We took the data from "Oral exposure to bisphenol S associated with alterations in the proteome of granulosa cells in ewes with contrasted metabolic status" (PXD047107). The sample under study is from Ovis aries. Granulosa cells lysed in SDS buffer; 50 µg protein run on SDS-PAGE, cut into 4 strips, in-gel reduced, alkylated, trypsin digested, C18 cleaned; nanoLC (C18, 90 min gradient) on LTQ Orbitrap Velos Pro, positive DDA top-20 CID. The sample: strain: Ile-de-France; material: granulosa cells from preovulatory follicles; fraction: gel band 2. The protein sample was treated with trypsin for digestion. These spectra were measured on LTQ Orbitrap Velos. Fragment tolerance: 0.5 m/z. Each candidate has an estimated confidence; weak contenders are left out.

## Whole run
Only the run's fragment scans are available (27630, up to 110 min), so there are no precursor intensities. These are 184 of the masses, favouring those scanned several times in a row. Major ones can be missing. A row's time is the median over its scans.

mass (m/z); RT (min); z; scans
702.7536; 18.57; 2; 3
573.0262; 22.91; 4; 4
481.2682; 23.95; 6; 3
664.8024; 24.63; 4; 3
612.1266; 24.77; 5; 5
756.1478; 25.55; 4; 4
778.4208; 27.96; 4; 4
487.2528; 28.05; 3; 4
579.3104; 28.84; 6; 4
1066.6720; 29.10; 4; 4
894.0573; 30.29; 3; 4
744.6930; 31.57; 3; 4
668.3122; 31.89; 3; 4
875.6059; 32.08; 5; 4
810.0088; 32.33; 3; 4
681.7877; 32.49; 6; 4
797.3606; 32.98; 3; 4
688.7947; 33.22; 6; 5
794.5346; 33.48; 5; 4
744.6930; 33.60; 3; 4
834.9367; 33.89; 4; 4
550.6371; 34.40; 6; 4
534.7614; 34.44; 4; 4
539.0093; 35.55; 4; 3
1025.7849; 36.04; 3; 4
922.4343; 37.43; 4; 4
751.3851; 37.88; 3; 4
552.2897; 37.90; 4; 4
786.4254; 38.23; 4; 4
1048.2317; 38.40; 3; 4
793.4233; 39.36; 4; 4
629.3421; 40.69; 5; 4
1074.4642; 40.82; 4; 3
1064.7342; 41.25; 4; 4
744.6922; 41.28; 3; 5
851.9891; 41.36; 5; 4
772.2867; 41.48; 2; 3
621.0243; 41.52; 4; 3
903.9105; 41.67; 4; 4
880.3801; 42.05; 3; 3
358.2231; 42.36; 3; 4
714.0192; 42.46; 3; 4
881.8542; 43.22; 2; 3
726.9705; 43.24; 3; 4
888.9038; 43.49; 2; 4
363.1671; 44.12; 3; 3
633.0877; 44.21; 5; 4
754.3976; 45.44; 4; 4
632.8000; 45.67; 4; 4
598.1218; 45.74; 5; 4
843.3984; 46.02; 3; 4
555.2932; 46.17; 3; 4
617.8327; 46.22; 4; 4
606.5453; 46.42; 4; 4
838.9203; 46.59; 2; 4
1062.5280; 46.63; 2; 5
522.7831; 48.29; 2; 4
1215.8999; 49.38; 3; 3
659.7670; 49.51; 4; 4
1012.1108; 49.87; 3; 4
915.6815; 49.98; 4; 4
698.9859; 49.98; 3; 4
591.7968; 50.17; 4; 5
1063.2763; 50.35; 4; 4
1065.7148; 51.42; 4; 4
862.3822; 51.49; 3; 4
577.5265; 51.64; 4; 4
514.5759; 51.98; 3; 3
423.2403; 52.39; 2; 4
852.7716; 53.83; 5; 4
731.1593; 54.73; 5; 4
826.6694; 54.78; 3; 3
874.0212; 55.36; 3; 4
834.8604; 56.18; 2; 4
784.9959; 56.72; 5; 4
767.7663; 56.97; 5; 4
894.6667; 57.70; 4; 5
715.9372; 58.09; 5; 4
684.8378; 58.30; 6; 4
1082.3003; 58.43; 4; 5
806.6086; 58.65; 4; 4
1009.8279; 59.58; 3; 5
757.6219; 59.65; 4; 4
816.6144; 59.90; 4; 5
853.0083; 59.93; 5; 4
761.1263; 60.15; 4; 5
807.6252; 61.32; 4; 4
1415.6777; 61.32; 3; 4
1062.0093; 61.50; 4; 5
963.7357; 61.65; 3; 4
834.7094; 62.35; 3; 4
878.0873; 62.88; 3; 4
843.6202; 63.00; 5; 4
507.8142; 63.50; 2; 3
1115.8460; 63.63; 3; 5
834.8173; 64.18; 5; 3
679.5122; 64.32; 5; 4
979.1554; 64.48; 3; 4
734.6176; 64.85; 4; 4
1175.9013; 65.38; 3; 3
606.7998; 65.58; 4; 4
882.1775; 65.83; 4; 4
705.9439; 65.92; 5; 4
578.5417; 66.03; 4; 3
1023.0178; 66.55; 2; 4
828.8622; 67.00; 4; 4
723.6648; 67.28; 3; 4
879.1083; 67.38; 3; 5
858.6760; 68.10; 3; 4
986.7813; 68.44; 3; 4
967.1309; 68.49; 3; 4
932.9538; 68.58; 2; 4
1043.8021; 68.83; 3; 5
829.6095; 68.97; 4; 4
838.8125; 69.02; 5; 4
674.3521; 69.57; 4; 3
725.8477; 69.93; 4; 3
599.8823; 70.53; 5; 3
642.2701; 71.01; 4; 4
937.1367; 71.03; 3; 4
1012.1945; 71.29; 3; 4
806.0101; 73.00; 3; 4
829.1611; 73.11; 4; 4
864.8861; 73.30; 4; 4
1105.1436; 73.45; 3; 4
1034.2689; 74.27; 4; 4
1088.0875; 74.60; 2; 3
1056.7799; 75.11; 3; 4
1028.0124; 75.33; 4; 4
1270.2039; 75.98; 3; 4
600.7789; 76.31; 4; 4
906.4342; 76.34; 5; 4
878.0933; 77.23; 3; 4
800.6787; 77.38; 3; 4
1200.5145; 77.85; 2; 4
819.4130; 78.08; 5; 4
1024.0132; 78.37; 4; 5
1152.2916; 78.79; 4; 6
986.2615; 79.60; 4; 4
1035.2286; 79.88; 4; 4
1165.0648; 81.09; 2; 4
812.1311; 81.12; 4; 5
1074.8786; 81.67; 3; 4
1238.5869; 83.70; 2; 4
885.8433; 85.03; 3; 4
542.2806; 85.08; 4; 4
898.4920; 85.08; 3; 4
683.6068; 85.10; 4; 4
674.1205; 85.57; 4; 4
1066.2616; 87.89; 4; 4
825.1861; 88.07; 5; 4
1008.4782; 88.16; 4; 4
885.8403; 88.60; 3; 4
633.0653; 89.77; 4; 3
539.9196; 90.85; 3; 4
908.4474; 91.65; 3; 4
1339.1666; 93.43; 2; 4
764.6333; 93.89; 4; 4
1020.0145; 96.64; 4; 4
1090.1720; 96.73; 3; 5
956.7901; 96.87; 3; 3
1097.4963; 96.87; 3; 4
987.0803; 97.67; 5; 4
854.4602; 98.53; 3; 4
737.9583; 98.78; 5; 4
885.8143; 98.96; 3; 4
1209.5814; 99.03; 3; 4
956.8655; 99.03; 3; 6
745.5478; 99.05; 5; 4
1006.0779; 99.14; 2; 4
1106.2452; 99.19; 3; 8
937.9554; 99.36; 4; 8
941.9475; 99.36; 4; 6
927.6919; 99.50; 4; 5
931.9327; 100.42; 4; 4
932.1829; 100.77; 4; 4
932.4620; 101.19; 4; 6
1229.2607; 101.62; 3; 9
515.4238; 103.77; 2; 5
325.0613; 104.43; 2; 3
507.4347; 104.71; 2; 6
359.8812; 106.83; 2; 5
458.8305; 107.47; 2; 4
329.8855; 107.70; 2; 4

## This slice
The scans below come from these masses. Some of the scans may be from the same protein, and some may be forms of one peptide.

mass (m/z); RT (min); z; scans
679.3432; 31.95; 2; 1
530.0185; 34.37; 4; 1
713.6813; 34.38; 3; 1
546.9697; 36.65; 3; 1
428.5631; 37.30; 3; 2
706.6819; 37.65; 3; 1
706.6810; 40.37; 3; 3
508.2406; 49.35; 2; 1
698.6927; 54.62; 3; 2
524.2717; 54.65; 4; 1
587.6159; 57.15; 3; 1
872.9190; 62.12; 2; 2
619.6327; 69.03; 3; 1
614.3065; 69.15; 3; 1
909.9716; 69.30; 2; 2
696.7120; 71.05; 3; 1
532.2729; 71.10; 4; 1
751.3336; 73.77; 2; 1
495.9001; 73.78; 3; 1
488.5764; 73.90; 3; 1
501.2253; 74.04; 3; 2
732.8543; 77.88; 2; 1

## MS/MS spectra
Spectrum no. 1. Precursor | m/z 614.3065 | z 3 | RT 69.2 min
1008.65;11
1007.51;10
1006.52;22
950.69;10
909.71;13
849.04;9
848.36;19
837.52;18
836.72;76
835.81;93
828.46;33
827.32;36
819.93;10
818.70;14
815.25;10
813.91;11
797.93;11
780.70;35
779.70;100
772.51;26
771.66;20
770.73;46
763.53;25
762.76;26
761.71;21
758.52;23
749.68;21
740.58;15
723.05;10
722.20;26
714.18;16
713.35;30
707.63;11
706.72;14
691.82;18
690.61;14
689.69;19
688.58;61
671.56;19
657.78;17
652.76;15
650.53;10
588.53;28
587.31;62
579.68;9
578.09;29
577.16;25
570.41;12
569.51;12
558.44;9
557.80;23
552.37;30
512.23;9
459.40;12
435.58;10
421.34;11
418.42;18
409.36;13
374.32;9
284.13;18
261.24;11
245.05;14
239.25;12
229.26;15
Assignment: none found

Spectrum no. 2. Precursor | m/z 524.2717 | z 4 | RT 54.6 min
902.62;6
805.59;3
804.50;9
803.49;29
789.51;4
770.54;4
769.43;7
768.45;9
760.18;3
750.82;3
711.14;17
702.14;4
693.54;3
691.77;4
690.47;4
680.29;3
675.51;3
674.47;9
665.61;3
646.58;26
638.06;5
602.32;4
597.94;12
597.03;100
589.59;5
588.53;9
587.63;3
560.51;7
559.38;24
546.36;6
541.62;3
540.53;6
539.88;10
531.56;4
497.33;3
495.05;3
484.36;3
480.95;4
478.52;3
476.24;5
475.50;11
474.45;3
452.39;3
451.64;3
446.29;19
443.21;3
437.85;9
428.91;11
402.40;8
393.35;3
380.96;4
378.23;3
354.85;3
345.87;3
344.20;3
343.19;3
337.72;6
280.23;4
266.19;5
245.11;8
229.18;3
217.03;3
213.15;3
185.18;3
Assignment: M(+15.99)KGLIDEVNQDFTGRINK (prob. 0.90)
Identified fragments: [(539.88, "y9²⁺"), (597.03, "y10²⁺"), (646.58, "y11²⁺"), (711.14, "y12²⁺"), (768.45, "y13²⁺"), (446.29, "b4"), (559.38, "b5"), (674.47, "b6"), (803.49, "b7"), (402.40, "b7²⁺"), (902.62, "b8"), (560.51, "b5 isotope"), (675.51, "b6 isotope"), (804.50, "b7 isotope")]

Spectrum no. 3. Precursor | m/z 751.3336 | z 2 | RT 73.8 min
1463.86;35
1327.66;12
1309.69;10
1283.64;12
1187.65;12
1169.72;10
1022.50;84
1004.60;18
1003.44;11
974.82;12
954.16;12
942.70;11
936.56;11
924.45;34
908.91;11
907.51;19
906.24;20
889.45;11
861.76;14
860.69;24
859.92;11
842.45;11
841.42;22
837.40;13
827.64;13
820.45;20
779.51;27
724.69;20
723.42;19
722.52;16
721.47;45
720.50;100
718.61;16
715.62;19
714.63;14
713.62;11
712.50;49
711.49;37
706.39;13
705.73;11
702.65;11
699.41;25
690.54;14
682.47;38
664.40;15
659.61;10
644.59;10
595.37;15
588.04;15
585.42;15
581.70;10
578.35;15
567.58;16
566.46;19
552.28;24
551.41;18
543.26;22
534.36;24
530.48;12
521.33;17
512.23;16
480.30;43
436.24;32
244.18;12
Assignment: GLIDEVNQDFTGR with a calcium ion in place of two protons (+37.947 Da); the site is not settled (prob. 0.90)
Identified fragments: [(480.30, "y4"), (595.37, "y5"), (723.42, "y6"), (837.40, "y7"), (936.56, "y8"), (779.51, "b7"), (907.51, "b8"), (1022.50, "b9"), (1327.66, "b12"), (578.35, "y5-NH3"), (706.39, "y6-NH3"), (820.45, "y7-NH3"), (889.45, "b8-H2O"), (1309.69, "b12-H2O")]

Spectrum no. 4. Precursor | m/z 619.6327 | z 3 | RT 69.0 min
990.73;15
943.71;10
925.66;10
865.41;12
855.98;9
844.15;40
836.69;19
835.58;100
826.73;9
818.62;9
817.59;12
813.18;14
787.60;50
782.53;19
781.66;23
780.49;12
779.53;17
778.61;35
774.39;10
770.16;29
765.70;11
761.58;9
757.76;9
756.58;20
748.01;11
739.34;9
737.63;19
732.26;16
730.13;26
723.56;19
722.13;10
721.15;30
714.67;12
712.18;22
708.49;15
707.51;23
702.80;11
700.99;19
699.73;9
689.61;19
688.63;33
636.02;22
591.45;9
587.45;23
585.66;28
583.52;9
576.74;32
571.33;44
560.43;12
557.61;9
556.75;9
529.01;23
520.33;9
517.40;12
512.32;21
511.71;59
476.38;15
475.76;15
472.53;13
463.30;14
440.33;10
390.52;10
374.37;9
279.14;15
Assignment: GLIDEVNQDFTGRINK plus a calcium ion in place of two protons (+37.947 Da), site not determined (prob. 0.90)
Identified fragments: [(374.37, "y3"), (587.45, "y5"), (688.63, "y6"), (835.58, "y7"), (475.76, "y8²⁺"), (730.13, "y12²⁺"), (787.60, "y13²⁺"), (844.15, "y14²⁺"), (511.71, "b9²⁺"), (585.66, "b10²⁺"), (636.02, "b11²⁺"), (855.98, "b15²⁺"), (817.59, "y7-H2O"), (778.61, "y13-H2O²⁺"), (689.61, "y6 isotope"), (836.69, "y7 isotope")]

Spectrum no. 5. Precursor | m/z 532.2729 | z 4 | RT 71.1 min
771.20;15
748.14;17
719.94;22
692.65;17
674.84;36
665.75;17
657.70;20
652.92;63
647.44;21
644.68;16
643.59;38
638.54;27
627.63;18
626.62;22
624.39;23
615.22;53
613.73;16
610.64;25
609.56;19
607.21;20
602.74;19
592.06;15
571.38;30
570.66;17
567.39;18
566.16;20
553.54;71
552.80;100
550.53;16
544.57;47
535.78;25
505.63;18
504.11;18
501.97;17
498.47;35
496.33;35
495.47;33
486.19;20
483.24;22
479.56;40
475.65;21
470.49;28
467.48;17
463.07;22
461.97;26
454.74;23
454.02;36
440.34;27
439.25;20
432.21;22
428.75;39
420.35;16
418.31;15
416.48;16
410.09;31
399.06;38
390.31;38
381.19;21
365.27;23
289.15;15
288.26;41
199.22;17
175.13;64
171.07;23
Assignment: GLIDEVNQDFTGRINKLR + a calcium ion in place of two protons (+37.947 Da) (site open) (prob. 0.90)
Identified fragments: [(175.13, "y1"), (288.26, "y2"), (416.48, "y3"), (643.59, "y5"), (479.56, "y8²⁺"), (552.80, "y9²⁺"), (610.64, "y10²⁺"), (674.84, "y11²⁺"), (615.22, "y15³⁺"), (652.92, "y16³⁺"), (171.07, "b2"), (399.06, "b4"), (566.16, "b5"), (644.68, "y5 isotope")]

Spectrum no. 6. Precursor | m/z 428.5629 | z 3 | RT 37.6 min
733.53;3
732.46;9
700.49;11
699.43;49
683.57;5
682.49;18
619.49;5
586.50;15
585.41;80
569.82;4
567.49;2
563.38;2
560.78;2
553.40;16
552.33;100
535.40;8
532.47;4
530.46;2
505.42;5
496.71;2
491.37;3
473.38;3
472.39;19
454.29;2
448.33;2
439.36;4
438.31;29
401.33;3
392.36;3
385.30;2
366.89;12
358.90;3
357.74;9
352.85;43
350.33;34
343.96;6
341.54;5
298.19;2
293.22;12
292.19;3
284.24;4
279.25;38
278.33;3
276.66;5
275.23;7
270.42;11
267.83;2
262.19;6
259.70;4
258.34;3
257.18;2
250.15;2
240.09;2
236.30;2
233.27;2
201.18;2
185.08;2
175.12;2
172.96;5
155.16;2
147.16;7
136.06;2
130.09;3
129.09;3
Assignment: LRDSLFNYQK (prob. 0.99)
Identified fragments: [(147.16, "y1"), (275.23, "y2"), (438.31, "y3"), (552.33, "y4"), (699.43, "y5"), (350.33, "y5²⁺"), (385.30, "b3"), (472.39, "b4"), (585.41, "b5"), (293.22, "b5²⁺"), (732.46, "b6"), (366.89, "b6²⁺"), (505.42, "b8²⁺"), (257.18, "y2-H2O"), (454.29, "b4-H2O"), (357.74, "b6-H2O²⁺"), (136.06, "imm(Y)"), (439.36, "y3 isotope"), (473.38, "b4 isotope"), (553.40, "y4 isotope"), (586.50, "b5 isotope"), (700.49, "y5 isotope"), (733.53, "b6 isotope")]

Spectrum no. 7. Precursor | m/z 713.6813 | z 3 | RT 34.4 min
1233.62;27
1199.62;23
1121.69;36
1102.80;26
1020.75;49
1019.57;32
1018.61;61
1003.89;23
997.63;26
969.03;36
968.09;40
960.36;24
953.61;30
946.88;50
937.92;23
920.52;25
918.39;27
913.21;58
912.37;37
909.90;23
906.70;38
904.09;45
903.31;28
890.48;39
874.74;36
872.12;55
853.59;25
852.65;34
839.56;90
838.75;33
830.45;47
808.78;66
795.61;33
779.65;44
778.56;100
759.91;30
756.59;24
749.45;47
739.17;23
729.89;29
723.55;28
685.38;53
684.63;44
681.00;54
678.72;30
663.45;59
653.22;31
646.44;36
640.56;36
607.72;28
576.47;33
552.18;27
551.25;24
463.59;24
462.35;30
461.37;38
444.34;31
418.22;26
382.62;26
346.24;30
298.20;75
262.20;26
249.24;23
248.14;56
Assignment: unknown

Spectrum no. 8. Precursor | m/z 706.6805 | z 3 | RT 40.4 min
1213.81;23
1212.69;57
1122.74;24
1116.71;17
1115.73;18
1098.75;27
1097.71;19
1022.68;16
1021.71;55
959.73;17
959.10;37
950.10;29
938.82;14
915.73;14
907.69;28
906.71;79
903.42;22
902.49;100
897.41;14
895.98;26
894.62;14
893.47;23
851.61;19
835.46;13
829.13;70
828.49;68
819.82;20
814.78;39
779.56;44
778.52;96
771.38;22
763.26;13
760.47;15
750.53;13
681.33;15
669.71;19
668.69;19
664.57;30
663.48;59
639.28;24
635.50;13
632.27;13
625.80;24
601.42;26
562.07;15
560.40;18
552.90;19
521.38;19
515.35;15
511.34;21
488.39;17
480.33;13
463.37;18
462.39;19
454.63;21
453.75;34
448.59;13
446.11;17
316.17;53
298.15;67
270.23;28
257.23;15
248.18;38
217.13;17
Assignment: DSLFNYQKTN(+0.98)KDSNTLTK (prob. 0.95)
Identified fragments: [(248.18, "y2"), (462.39, "y4"), (663.48, "y6"), (778.52, "y7"), (906.71, "y8"), (1021.71, "y9"), (511.34, "y9²⁺"), (1122.74, "y10"), (562.07, "y10²⁺"), (625.80, "y11²⁺"), (828.49, "y14²⁺"), (668.69, "y17³⁺"), (316.17, "b3"), (1097.71, "b9"), (1212.69, "b10"), (760.47, "y7-H2O"), (560.40, "b5-NH3"), (552.90, "y14³⁺ or y10-H2O²⁺"), (664.57, "y6 isotope"), (779.56, "y7 isotope"), (907.69, "y8 isotope"), (1022.68, "y9 isotope"), (1213.81, "b10 isotope")]

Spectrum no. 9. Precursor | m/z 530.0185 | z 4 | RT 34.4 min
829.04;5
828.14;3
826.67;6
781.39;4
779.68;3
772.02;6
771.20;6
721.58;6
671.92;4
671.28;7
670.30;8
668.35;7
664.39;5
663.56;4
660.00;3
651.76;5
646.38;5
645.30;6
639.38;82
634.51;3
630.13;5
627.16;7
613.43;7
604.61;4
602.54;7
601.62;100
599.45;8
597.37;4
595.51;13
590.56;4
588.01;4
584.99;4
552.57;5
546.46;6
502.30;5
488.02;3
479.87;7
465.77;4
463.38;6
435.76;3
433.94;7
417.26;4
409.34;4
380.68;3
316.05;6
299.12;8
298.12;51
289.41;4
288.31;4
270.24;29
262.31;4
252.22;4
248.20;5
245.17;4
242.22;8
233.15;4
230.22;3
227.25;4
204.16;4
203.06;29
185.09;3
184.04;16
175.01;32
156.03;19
Assignment: DSLFNYQKTNKDSNTLTK (prob. 0.99)
Identified fragments: [(248.20, "y2"), (601.62, "y15³⁺"), (639.38, "y16³⁺"), (203.06, "b2"), (316.05, "b3"), (670.30, "b11²⁺"), (595.51, "y15-H2O³⁺"), (298.12, "b3-H2O"), (175.01, "a2")]

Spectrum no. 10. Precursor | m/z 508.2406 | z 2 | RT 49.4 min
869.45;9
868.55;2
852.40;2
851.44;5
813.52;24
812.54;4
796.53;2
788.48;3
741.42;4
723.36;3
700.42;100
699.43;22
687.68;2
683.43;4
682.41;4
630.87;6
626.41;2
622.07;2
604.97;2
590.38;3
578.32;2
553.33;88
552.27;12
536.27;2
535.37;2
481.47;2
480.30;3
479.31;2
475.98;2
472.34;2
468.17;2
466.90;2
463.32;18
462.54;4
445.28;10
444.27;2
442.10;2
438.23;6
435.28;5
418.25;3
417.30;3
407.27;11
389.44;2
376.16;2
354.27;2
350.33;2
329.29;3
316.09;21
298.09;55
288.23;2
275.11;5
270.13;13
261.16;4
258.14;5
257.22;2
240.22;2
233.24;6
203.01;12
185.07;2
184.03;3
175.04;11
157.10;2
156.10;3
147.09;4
Compared with scan 6, this peptide measures about 268.20 Da lighter. Shared peaks include that scan's y1, y2 and y3.
Assignment: DSLFN(+0.98)YQK (prob. 0.99)
Identified fragments: [(147.09, "y1"), (275.11, "y2"), (438.23, "y3"), (553.33, "y4"), (700.42, "y5"), (813.52, "y6"), (407.27, "y6²⁺"), (203.01, "b2"), (316.09, "b3"), (463.32, "b4"), (741.42, "b6"), (869.45, "b7"), (257.22, "y2-H2O"), (258.14, "y2-NH3"), (536.27, "y4-NH3"), (298.09, "b3-H2O"), (445.28, "b4-H2O"), (723.36, "b6-H2O"), (851.44, "b7-H2O"), (175.04, "a2"), (288.23, "a3")]

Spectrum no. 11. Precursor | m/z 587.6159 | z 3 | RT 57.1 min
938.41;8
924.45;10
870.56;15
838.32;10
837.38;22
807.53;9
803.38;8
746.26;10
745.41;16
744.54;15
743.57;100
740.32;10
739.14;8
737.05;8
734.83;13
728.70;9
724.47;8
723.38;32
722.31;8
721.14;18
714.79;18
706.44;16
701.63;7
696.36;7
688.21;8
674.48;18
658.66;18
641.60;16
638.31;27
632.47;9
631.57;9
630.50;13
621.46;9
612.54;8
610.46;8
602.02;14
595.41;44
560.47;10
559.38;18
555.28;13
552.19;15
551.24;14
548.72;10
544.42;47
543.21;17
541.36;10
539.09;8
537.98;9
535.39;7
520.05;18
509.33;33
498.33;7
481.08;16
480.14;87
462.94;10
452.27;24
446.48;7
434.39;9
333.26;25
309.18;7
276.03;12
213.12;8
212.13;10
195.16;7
Relative to scan 2, the neutral mass is about 333.23 Da lighter. Shared peaks include that scan's b4, b5 and b6. Shifted by that mass, divided by the ion's charge: scan 2's y12²⁺ to 544.42 (y9²⁺ here), y13²⁺ to 602.02 (y10²⁺ here).
Assignment: M(+15.99)KGLIDEVNQDFTGR with a sodium ion in place of a proton (+21.982 Da); the site is not settled (prob. 0.90)
Identified fragments: [(480.14, "y4"), (595.41, "y5"), (723.38, "y6"), (837.38, "y7"), (544.42, "y9²⁺"), (602.02, "y10²⁺"), (658.66, "y11²⁺"), (743.57, "y13²⁺"), (807.53, "y14²⁺"), (446.48, "b4"), (559.38, "b5"), (674.48, "b6"), (924.45, "b8"), (462.94, "b8²⁺"), (520.05, "b9²⁺"), (641.60, "b11²⁺"), (535.39, "y9-H2O²⁺"), (541.36, "b5-H2O"), (333.26, "y3 or b3"), (714.79, "b12²⁺ or y12²⁺"), (481.08, "y4 isotope"), (724.47, "y6 isotope"), (838.32, "y7 isotope")]

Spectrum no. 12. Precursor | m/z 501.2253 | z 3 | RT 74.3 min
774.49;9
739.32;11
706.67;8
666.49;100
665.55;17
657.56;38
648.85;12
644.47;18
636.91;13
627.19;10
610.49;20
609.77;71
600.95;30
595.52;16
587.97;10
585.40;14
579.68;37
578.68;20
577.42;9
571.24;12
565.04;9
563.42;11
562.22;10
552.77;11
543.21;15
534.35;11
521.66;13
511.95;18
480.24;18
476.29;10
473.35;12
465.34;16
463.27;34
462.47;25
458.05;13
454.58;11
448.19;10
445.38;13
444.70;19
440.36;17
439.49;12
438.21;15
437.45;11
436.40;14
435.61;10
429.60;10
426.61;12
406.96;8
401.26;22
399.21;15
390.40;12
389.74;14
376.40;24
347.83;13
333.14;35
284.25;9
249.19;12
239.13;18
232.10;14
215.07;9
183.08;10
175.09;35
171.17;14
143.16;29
Against scan 4, the neutral mass is about 355.22 Da lighter. Recurring here: that scan's b9²⁺ and b10²⁺. Shifted by that mass, divided by the ion's charge: scan 4's y5 to 232.10 (y2 here), y6 to 333.14 (y3 here), y7 to 480.24 (y4 here), y13²⁺ to 609.77 (y10²⁺ here), y14²⁺ to 666.49 (y11²⁺ here).
Assignment: GLIDEVNQDFTGR with a calcium ion in place of two protons (+37.947 Da); the site is not settled (prob. 0.90)
Identified fragments: [(175.09, "y1"), (232.10, "y2"), (333.14, "y3"), (480.24, "y4"), (609.77, "y10²⁺"), (666.49, "y11²⁺"), (171.17, "b2"), (284.25, "b3"), (399.21, "b4"), (390.40, "b7²⁺"), (511.95, "b9²⁺"), (585.40, "b10²⁺"), (215.07, "y2-NH3"), (463.27, "y4-NH3")]

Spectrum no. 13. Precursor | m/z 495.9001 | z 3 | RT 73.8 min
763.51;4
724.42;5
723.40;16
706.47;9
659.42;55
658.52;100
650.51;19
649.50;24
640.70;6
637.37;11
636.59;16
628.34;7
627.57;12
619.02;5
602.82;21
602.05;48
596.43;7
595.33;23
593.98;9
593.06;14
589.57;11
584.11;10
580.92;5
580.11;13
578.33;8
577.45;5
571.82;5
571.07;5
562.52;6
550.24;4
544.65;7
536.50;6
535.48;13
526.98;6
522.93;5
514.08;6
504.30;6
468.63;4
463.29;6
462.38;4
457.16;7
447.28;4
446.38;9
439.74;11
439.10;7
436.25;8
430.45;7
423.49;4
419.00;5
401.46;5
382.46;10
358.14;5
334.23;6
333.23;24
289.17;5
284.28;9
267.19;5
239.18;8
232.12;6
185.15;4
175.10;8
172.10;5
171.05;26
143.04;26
Compared with scan 3, this peptide measures about 15.97 Da lighter. Recurring here: that scan's y5 and y6. Moved by the same mass: scan 3's b7 to 763.51.
Assignment: GLIDEVNQDFTGR with a sodium ion in place of a proton (+21.982 Da); the site is not settled (prob. 0.90)
Identified fragments: [(175.10, "y1"), (232.12, "y2"), (333.23, "y3"), (595.33, "y5"), (723.40, "y6"), (602.05, "y10²⁺"), (658.52, "y11²⁺"), (171.05, "b2"), (284.28, "b3"), (550.24, "b5"), (763.51, "b7"), (382.46, "b7²⁺"), (446.38, "b8²⁺"), (463.29, "y4-NH3"), (578.33, "y5-NH3"), (535.48, "y9-H2O²⁺"), (649.50, "b6 or y11-H2O²⁺"), (596.43, "y5 isotope"), (724.42, "y6 isotope")]

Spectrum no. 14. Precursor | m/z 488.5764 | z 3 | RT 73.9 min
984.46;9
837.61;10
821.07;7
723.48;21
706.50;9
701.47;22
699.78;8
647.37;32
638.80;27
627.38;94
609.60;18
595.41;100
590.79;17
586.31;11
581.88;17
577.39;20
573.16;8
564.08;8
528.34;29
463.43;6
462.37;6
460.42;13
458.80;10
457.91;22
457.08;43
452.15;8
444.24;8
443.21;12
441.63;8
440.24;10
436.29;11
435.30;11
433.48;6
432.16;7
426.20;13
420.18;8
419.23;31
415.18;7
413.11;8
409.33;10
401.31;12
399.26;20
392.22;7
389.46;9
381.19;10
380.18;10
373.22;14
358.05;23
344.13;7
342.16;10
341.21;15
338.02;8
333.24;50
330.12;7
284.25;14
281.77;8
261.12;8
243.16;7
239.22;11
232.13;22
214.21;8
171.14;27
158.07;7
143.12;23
Relative to scan 13, the neutral mass is about 21.97 Da lighter. Shared peaks include that scan's b2, b3, y2, y3, y5 and y6. Shifted by that mass, divided by the ion's charge: that scan's b5 to 528.34, b8²⁺ to 435.30, y10²⁺ to 590.79, y11²⁺ to 647.37.
Assignment: GLIDEVNQDFTGR (prob. 0.99)
Identified fragments: [(232.13, "y2"), (333.24, "y3"), (595.41, "y5"), (723.48, "y6"), (419.23, "y7²⁺"), (590.79, "y10²⁺"), (647.37, "y11²⁺"), (171.14, "b2"), (284.25, "b3"), (399.26, "b4"), (528.34, "b5"), (627.38, "b6"), (435.30, "b8²⁺"), (984.46, "b9"), (214.21, "y2-H2O"), (462.37, "y4-H2O"), (143.12, "a2")]

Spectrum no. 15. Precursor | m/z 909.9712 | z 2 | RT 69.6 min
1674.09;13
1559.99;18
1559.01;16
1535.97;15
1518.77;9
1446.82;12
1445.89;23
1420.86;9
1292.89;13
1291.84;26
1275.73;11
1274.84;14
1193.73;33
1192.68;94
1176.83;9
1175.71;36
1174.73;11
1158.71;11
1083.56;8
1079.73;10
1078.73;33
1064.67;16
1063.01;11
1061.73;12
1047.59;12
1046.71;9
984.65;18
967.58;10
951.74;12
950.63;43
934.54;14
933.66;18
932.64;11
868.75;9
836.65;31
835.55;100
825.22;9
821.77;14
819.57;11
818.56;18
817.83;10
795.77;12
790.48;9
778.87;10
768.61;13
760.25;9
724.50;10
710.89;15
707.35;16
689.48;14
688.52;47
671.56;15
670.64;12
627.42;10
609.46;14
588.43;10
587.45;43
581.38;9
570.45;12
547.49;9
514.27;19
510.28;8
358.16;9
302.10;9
Relative to scan 4, this peptide measures about 37.95 Da lighter. Shared peaks include scan 4's y5, y6 and y7. Moved by the same mass, divided by the ion's charge: that scan's y13²⁺ to 768.61, y14²⁺ to 825.22.
Assignment: GLIDEVNQDFTGRINK (prob. 0.99)
Identified fragments: [(587.45, "y5"), (688.52, "y6"), (835.55, "y7"), (950.63, "y8"), (1078.73, "y9"), (1192.68, "y10"), (1291.84, "y11"), (1420.86, "y12"), (1535.97, "y13"), (768.61, "y13²⁺"), (825.22, "y14²⁺"), (627.42, "b6"), (984.65, "b9"), (1445.89, "b13"), (1559.01, "b14"), (570.45, "y5-NH3"), (670.64, "y6-H2O"), (671.56, "y6-NH3"), (818.56, "y7-NH3"), (932.64, "y8-H2O"), (933.66, "y8-NH3"), (1061.73, "y9-NH3"), (1174.73, "y10-H2O"), (1175.71, "y10-NH3"), (1274.84, "y11-NH3"), (609.46, "b6-H2O"), (724.50, "b7-NH3"), (967.58, "b9-NH3"), (588.43, "y5 isotope"), (689.48, "y6 isotope"), (819.57, "y7-NH3 isotope"), (836.65, "y7 isotope"), (934.54, "y8-NH3 isotope"), (951.74, "y8 isotope"), (1079.73, "y9 isotope"), (1176.83, "y10-NH3 isotope"), (1193.73, "y10 isotope"), (1275.73, "y11-NH3 isotope"), (1292.89, "y11 isotope"), (1446.82, "b13 isotope"), (1559.99, "b14 isotope")]

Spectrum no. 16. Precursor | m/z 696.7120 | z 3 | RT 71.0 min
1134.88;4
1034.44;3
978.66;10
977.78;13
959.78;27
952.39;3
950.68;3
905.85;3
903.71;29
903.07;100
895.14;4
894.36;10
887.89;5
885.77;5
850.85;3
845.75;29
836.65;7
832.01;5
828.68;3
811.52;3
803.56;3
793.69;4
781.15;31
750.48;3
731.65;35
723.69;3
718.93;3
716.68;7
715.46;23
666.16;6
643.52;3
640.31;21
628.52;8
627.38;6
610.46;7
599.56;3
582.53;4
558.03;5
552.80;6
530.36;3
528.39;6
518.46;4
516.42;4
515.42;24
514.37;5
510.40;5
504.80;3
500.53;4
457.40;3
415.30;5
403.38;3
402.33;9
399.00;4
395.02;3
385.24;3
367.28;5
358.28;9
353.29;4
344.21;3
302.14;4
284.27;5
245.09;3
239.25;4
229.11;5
Compared with scan 5, the neutral mass is about 37.95 Da lighter. Recurring here: scan 5's y5, y9²⁺ and y10²⁺. Moved by the same mass, divided by the ion's charge: that scan's b5 to 528.39, y16³⁺ to 640.31.
Assignment: GLIDEVNQDFTGRINKLR (prob. 0.99)
Identified fragments: [(530.36, "y4"), (643.52, "y5"), (552.80, "y9²⁺"), (610.46, "y10²⁺"), (731.65, "y12²⁺"), (781.15, "y13²⁺"), (845.75, "y14²⁺"), (903.07, "y15²⁺"), (959.78, "y16²⁺"), (640.31, "y16³⁺"), (284.27, "b3"), (528.39, "b5"), (627.38, "b6"), (894.36, "y15-H2O²⁺ or y15-NH3²⁺")]

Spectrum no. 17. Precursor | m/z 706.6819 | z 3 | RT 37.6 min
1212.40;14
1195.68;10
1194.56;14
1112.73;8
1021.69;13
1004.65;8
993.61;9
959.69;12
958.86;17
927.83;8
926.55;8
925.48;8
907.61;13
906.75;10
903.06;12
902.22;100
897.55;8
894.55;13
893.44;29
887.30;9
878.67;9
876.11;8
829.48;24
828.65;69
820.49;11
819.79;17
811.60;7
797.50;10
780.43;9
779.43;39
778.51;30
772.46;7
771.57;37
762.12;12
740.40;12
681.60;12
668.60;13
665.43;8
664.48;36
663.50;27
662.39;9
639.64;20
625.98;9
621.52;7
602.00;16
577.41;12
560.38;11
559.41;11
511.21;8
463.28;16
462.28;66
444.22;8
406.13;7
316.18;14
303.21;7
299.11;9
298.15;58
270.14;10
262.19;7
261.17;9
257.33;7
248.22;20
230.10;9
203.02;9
The same precursor as scan 8, but 3 min earlier. A modification may sit on another residue here, which would move the fragments between the two sites. The peaks in common include scan 8's b3, y2, y4, y9, y9²⁺, y11²⁺, y14²⁺ and y17³⁺.
Assignment: DSLFNYQKTNKDSN(+0.98)TLTK (prob. 0.85); DSLFNYQKTN(+0.98)KDSNTLTK (prob. 0.10)
Same sequence; the site is what is uncertain.
Identified fragments, taking the likeliest candidate: [(248.22, "y2"), (462.28, "y4"), (664.48, "y6"), (779.43, "y7"), (907.61, "y8"), (1021.69, "y9"), (511.21, "y9²⁺"), (625.98, "y11²⁺"), (828.65, "y14²⁺"), (902.22, "y15²⁺"), (602.00, "y15³⁺"), (958.86, "y16²⁺"), (639.64, "y16³⁺"), (668.60, "y17³⁺"), (203.02, "b2"), (316.18, "b3"), (740.40, "b6"), (1004.65, "y9-NH3"), (298.15, "b3-H2O"), (559.41, "y5-H2O or b5-H2O"), (560.38, "y5-NH3 or b5-NH3"), (577.41, "y5 or b5"), (771.57, "y13²⁺ or b13²⁺"), (665.43, "y6 isotope"), (780.43, "y7 isotope")]

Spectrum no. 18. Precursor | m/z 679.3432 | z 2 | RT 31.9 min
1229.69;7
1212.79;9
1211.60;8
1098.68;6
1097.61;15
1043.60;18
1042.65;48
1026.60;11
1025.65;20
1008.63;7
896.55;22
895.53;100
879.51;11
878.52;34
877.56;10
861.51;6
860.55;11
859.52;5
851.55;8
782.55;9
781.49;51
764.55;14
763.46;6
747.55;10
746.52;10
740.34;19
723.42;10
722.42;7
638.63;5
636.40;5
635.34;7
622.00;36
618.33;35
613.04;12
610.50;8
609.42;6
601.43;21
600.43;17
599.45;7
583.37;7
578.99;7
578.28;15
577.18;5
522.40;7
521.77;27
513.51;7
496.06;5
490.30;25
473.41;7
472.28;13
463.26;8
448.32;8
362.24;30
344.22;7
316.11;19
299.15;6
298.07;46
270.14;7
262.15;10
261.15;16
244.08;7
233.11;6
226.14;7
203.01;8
Compared with scan 10, the neutral mass is about 342.21 Da heavier. Shared peaks include that scan's b2, b3 and b4. Shifted by that mass, divided by the ion's charge: that scan's b7 to 1211.60 (b10 here), y4 to 895.53 (y7 here), y5 to 1042.65 (y8 here), y6²⁺ to 578.28 (y9²⁺ here).
Assignment: DSLFNYQKTNK (prob. 0.99)
Identified fragments: [(261.15, "y2"), (362.24, "y3"), (490.30, "y4"), (618.33, "y5"), (781.49, "y6"), (895.53, "y7"), (448.32, "y7²⁺"), (1042.65, "y8"), (521.77, "y8²⁺"), (578.28, "y9²⁺"), (622.00, "y10²⁺"), (203.01, "b2"), (316.11, "b3"), (463.26, "b4"), (577.18, "b5"), (740.34, "b6"), (1097.61, "b9"), (1211.60, "b10"), (244.08, "y2-NH3"), (344.22, "y3-H2O"), (472.28, "y4-H2O"), (600.43, "y5-H2O"), (601.43, "y5-NH3"), (763.46, "y6-H2O"), (877.56, "y7-H2O"), (613.04, "y10-H2O²⁺"), (298.07, "b3-H2O"), (722.42, "b6-H2O"), (723.42, "b6-NH3"), (782.55, "y6 isotope"), (896.55, "y7 isotope"), (1043.60, "y8 isotope"), (1098.68, "b9 isotope")]

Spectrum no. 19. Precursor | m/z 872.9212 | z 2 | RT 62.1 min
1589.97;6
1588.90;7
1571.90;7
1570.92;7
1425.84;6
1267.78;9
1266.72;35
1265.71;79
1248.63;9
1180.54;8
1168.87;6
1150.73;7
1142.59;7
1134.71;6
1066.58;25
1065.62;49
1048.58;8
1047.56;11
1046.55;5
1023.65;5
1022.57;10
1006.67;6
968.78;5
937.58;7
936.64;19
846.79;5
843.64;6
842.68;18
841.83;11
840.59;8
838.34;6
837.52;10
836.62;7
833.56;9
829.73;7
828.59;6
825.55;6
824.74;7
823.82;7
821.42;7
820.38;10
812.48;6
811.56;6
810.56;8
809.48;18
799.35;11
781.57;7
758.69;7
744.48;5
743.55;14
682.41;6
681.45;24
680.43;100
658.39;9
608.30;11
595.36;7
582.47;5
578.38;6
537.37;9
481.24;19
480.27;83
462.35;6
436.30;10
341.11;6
Compared with scan 11, this peptide measures about 16.00 Da lighter. The peaks in common include that scan's y4, y5, y7, y11²⁺ and y13²⁺.
Assignment: MKGLIDEVNQDFTGR with a sodium ion in place of a proton (+21.982 Da) (unlocalised) (prob. 0.90)
Identified fragments: [(480.27, "y4"), (595.36, "y5"), (837.52, "y7"), (936.64, "y8"), (1065.62, "y9"), (658.39, "y11²⁺"), (743.55, "y13²⁺"), (680.43, "b6"), (809.48, "b7"), (1022.57, "b9"), (1150.73, "b10"), (1265.71, "b11"), (1570.92, "b14"), (462.35, "y4-H2O"), (578.38, "y5-NH3"), (820.38, "y7-NH3"), (1047.56, "y9-H2O"), (1248.63, "b11-NH3"), (781.57, "a7"), (481.24, "y4 isotope"), (681.45, "b6 isotope"), (810.56, "b7 isotope"), (838.34, "y7 isotope"), (937.58, "y8 isotope"), (1023.65, "b9 isotope"), (1066.58, "y9 isotope"), (1266.72, "b11 isotope"), (1571.90, "b14 isotope")]

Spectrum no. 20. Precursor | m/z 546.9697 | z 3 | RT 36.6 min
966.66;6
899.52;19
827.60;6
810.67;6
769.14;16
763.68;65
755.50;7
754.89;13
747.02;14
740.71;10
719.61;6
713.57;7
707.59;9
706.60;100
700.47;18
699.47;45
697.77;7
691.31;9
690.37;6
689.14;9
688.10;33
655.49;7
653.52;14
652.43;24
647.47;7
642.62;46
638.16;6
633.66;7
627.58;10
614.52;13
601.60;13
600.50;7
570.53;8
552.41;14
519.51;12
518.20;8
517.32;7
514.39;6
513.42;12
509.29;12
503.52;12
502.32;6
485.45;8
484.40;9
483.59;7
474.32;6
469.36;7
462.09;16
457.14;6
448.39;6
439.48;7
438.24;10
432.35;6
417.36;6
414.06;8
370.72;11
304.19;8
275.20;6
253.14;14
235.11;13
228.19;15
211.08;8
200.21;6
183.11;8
Against scan 6, this peptide measures about 355.22 Da heavier. The peaks in common include scan 6's y2, y3, y4 and y5. Shifted by that mass: that scan's b3 to 740.71 (b6 here), b4 to 827.60 (b7 here).
Assignment: INKLRDSLFNYQK (prob. 0.99)
Identified fragments: [(275.20, "y2"), (438.24, "y3"), (552.41, "y4"), (699.47, "y5"), (899.52, "y7"), (642.62, "y10²⁺"), (706.60, "y11²⁺"), (763.68, "y12²⁺"), (228.19, "b2"), (469.36, "b4"), (740.71, "b6"), (370.72, "b6²⁺"), (827.60, "b7"), (601.60, "b10²⁺"), (747.02, "b12²⁺"), (462.09, "b8-H2O²⁺"), (200.21, "a2"), (700.47, "y5 isotope")]

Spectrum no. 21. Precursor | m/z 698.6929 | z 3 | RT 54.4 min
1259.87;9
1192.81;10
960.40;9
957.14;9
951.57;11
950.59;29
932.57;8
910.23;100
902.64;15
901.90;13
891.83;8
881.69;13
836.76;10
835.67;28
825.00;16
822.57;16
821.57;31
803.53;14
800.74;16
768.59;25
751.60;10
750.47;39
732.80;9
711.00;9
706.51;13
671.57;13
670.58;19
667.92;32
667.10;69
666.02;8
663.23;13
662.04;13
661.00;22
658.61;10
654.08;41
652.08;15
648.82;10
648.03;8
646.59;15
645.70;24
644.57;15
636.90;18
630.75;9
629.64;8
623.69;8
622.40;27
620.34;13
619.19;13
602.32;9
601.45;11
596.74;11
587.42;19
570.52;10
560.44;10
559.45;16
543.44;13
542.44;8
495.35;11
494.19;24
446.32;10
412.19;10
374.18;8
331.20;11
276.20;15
The same neutral mass as scan 2, in a different charge state and at about the same time. The peaks in common include that scan's b4, b5, b7, b8, y12²⁺ and y13²⁺.
Assignment: M(+15.99)KGLIDEVNQDFTGRINK (prob. 0.99)
Identified fragments: [(374.18, "y3"), (587.42, "y5"), (835.67, "y7"), (950.59, "y8"), (1192.81, "y10"), (711.00, "y12²⁺"), (768.59, "y13²⁺"), (825.00, "y14²⁺"), (881.69, "y15²⁺"), (910.23, "y16²⁺"), (276.20, "b2"), (446.32, "b4"), (559.45, "b5"), (803.53, "b7"), (902.64, "b8"), (932.57, "y8-H2O"), (836.76, "y7 isotope"), (951.57, "y8 isotope")]

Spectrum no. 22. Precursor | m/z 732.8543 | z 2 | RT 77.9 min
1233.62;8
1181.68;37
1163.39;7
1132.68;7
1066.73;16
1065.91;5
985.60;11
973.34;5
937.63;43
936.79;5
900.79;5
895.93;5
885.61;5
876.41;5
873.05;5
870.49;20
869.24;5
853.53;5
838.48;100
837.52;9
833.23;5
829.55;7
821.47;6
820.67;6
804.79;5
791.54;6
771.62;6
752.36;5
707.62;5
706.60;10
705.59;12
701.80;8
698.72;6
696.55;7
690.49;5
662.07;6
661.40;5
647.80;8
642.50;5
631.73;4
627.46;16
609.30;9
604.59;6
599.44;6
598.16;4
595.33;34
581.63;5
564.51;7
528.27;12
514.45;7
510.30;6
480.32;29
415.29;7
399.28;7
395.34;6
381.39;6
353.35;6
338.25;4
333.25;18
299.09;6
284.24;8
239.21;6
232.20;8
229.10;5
Relative to scan 14, the neutral mass is about 0.99 Da heavier. The peaks in common include that scan's b3, b4, b5, b6, y2, y3, y5 and y11²⁺.
Assignment: GLIDEVN(+0.98)QDFTGR (prob. 0.60); GLIDEVNQ(+0.98)DFTGR (prob. 0.35)
Same sequence; the site is what is uncertain.
Identified fragments, taking the likeliest candidate: [(232.20, "y2"), (333.25, "y3"), (480.32, "y4"), (595.33, "y5"), (838.48, "y7"), (937.63, "y8"), (1066.73, "y9"), (1181.68, "y10"), (647.80, "y11²⁺"), (284.24, "b3"), (399.28, "b4"), (528.27, "b5"), (627.46, "b6"), (870.49, "b8"), (985.60, "b9"), (1132.68, "b10"), (1233.62, "b11"), (821.47, "y7-NH3"), (381.39, "b4-H2O"), (510.30, "b5-H2O"), (609.30, "b6-H2O"), (853.53, "b8-NH3"), (599.44, "a6")]

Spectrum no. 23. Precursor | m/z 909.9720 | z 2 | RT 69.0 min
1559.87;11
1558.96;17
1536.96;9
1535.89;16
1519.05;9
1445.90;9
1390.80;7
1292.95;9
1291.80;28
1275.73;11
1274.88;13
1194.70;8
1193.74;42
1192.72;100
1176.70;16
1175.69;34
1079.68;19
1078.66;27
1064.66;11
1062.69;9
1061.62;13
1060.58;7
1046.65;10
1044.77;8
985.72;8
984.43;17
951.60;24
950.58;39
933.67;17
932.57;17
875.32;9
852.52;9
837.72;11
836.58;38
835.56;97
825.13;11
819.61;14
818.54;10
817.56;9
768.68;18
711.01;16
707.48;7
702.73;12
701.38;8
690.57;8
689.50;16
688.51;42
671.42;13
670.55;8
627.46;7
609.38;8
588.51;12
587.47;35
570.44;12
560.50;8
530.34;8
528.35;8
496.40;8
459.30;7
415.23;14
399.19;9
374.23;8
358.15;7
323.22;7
The same precursor as scan 15. Recurring here: that scan's y7, y8, y9, y10, y11, y13, y13²⁺ and y14²⁺.
Assignment: GLIDEVNQDFTGRINK (prob. 0.99)
Identified fragments: [(374.23, "y3"), (530.34, "y4"), (587.47, "y5"), (688.51, "y6"), (835.56, "y7"), (950.58, "y8"), (1078.66, "y9"), (1192.72, "y10"), (1291.80, "y11"), (711.01, "y12²⁺"), (1535.89, "y13"), (768.68, "y13²⁺"), (825.13, "y14²⁺"), (399.19, "b4"), (528.35, "b5"), (627.46, "b6"), (984.43, "b9"), (1445.90, "b13"), (1558.96, "b14"), (570.44, "y5-NH3"), (670.55, "y6-H2O"), (671.42, "y6-NH3"), (817.56, "y7-H2O"), (818.54, "y7-NH3"), (932.57, "y8-H2O"), (1060.58, "y9-H2O"), (1061.62, "y9-NH3"), (1175.69, "y10-NH3"), (609.38, "b6-H2O"), (852.52, "b8-NH3"), (588.51, "y5 isotope"), (689.50, "y6 isotope"), (836.58, "y7 isotope"), (951.60, "y8 isotope"), (1062.69, "y9-NH3 isotope"), (1079.68, "y9 isotope"), (1176.70, "y10-NH3 isotope"), (1193.74, "y10 isotope"), (1292.95, "y11 isotope"), (1536.96, "y13 isotope"), (1559.87, "b14 isotope")]

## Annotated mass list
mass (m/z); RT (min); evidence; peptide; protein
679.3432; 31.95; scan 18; DSLFNYQKTNK; FGA
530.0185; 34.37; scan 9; DSLFNYQKTNKDSNTLTK; FGA
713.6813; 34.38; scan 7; unlabelled; -
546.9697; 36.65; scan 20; INKLRDSLFNYQK; FGA
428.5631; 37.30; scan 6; LRDSLFNYQK; FGA
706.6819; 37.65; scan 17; DSLFNYQKTNKDSN(+0.98)TLTK (site uncertain); FGA
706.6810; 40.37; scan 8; DSLFNYQKTN(+0.98)KDSNTLTK; FGA
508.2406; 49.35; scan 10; DSLFN(+0.98)YQK; FGA
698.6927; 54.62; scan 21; M(+15.99)KGLIDEVNQDFTGRINK; FGA
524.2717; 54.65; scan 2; M(+15.99)KGLIDEVNQDFTGRINK; FGA
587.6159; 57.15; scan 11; M(+15.99)KGLIDEVNQDFTGR with a sodium ion in place of a proton (+21.982 Da) (unlocalised); FGA
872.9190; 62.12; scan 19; MKGLIDEVNQDFTGR and a sodium ion in place of a proton (+21.982 Da), position not fixed by the fragments; FGA
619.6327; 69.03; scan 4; GLIDEVNQDFTGRINK plus a calcium ion in place of two protons (+37.947 Da), site not determined; FGA
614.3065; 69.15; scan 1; unlabelled; -
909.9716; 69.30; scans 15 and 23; GLIDEVNQDFTGRINK; FGA
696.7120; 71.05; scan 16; GLIDEVNQDFTGRINKLR; FGA
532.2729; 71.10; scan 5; GLIDEVNQDFTGRINKLR, carrying a calcium ion in place of two protons (+37.947 Da) at an undetermined site; FGA
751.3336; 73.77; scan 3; GLIDEVNQDFTGR + a calcium ion in place of two protons (+37.947 Da) (site open); FGA
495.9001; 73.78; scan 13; GLIDEVNQDFTGR plus a sodium ion in place of a proton (+21.982 Da), site not determined; FGA
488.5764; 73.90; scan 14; GLIDEVNQDFTGR; FGA
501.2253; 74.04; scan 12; GLIDEVNQDFTGR with a calcium ion in place of two protons (+37.947 Da); the site is not settled; FGA
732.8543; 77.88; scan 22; GLIDEVN(+0.98)QDFTGR (site uncertain); FGA

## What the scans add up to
- Scans 2, 3, 4, 5, 6, 8, 9, 10, 11, 12, 13, 14, 15, 16, 17, 18, 19, 20, 21, 22 and 23: 10 peptides of Fibrinogen alpha chain (FGA, A0AC11E6W8). These scans cover residues 99-136 of its 864 residues.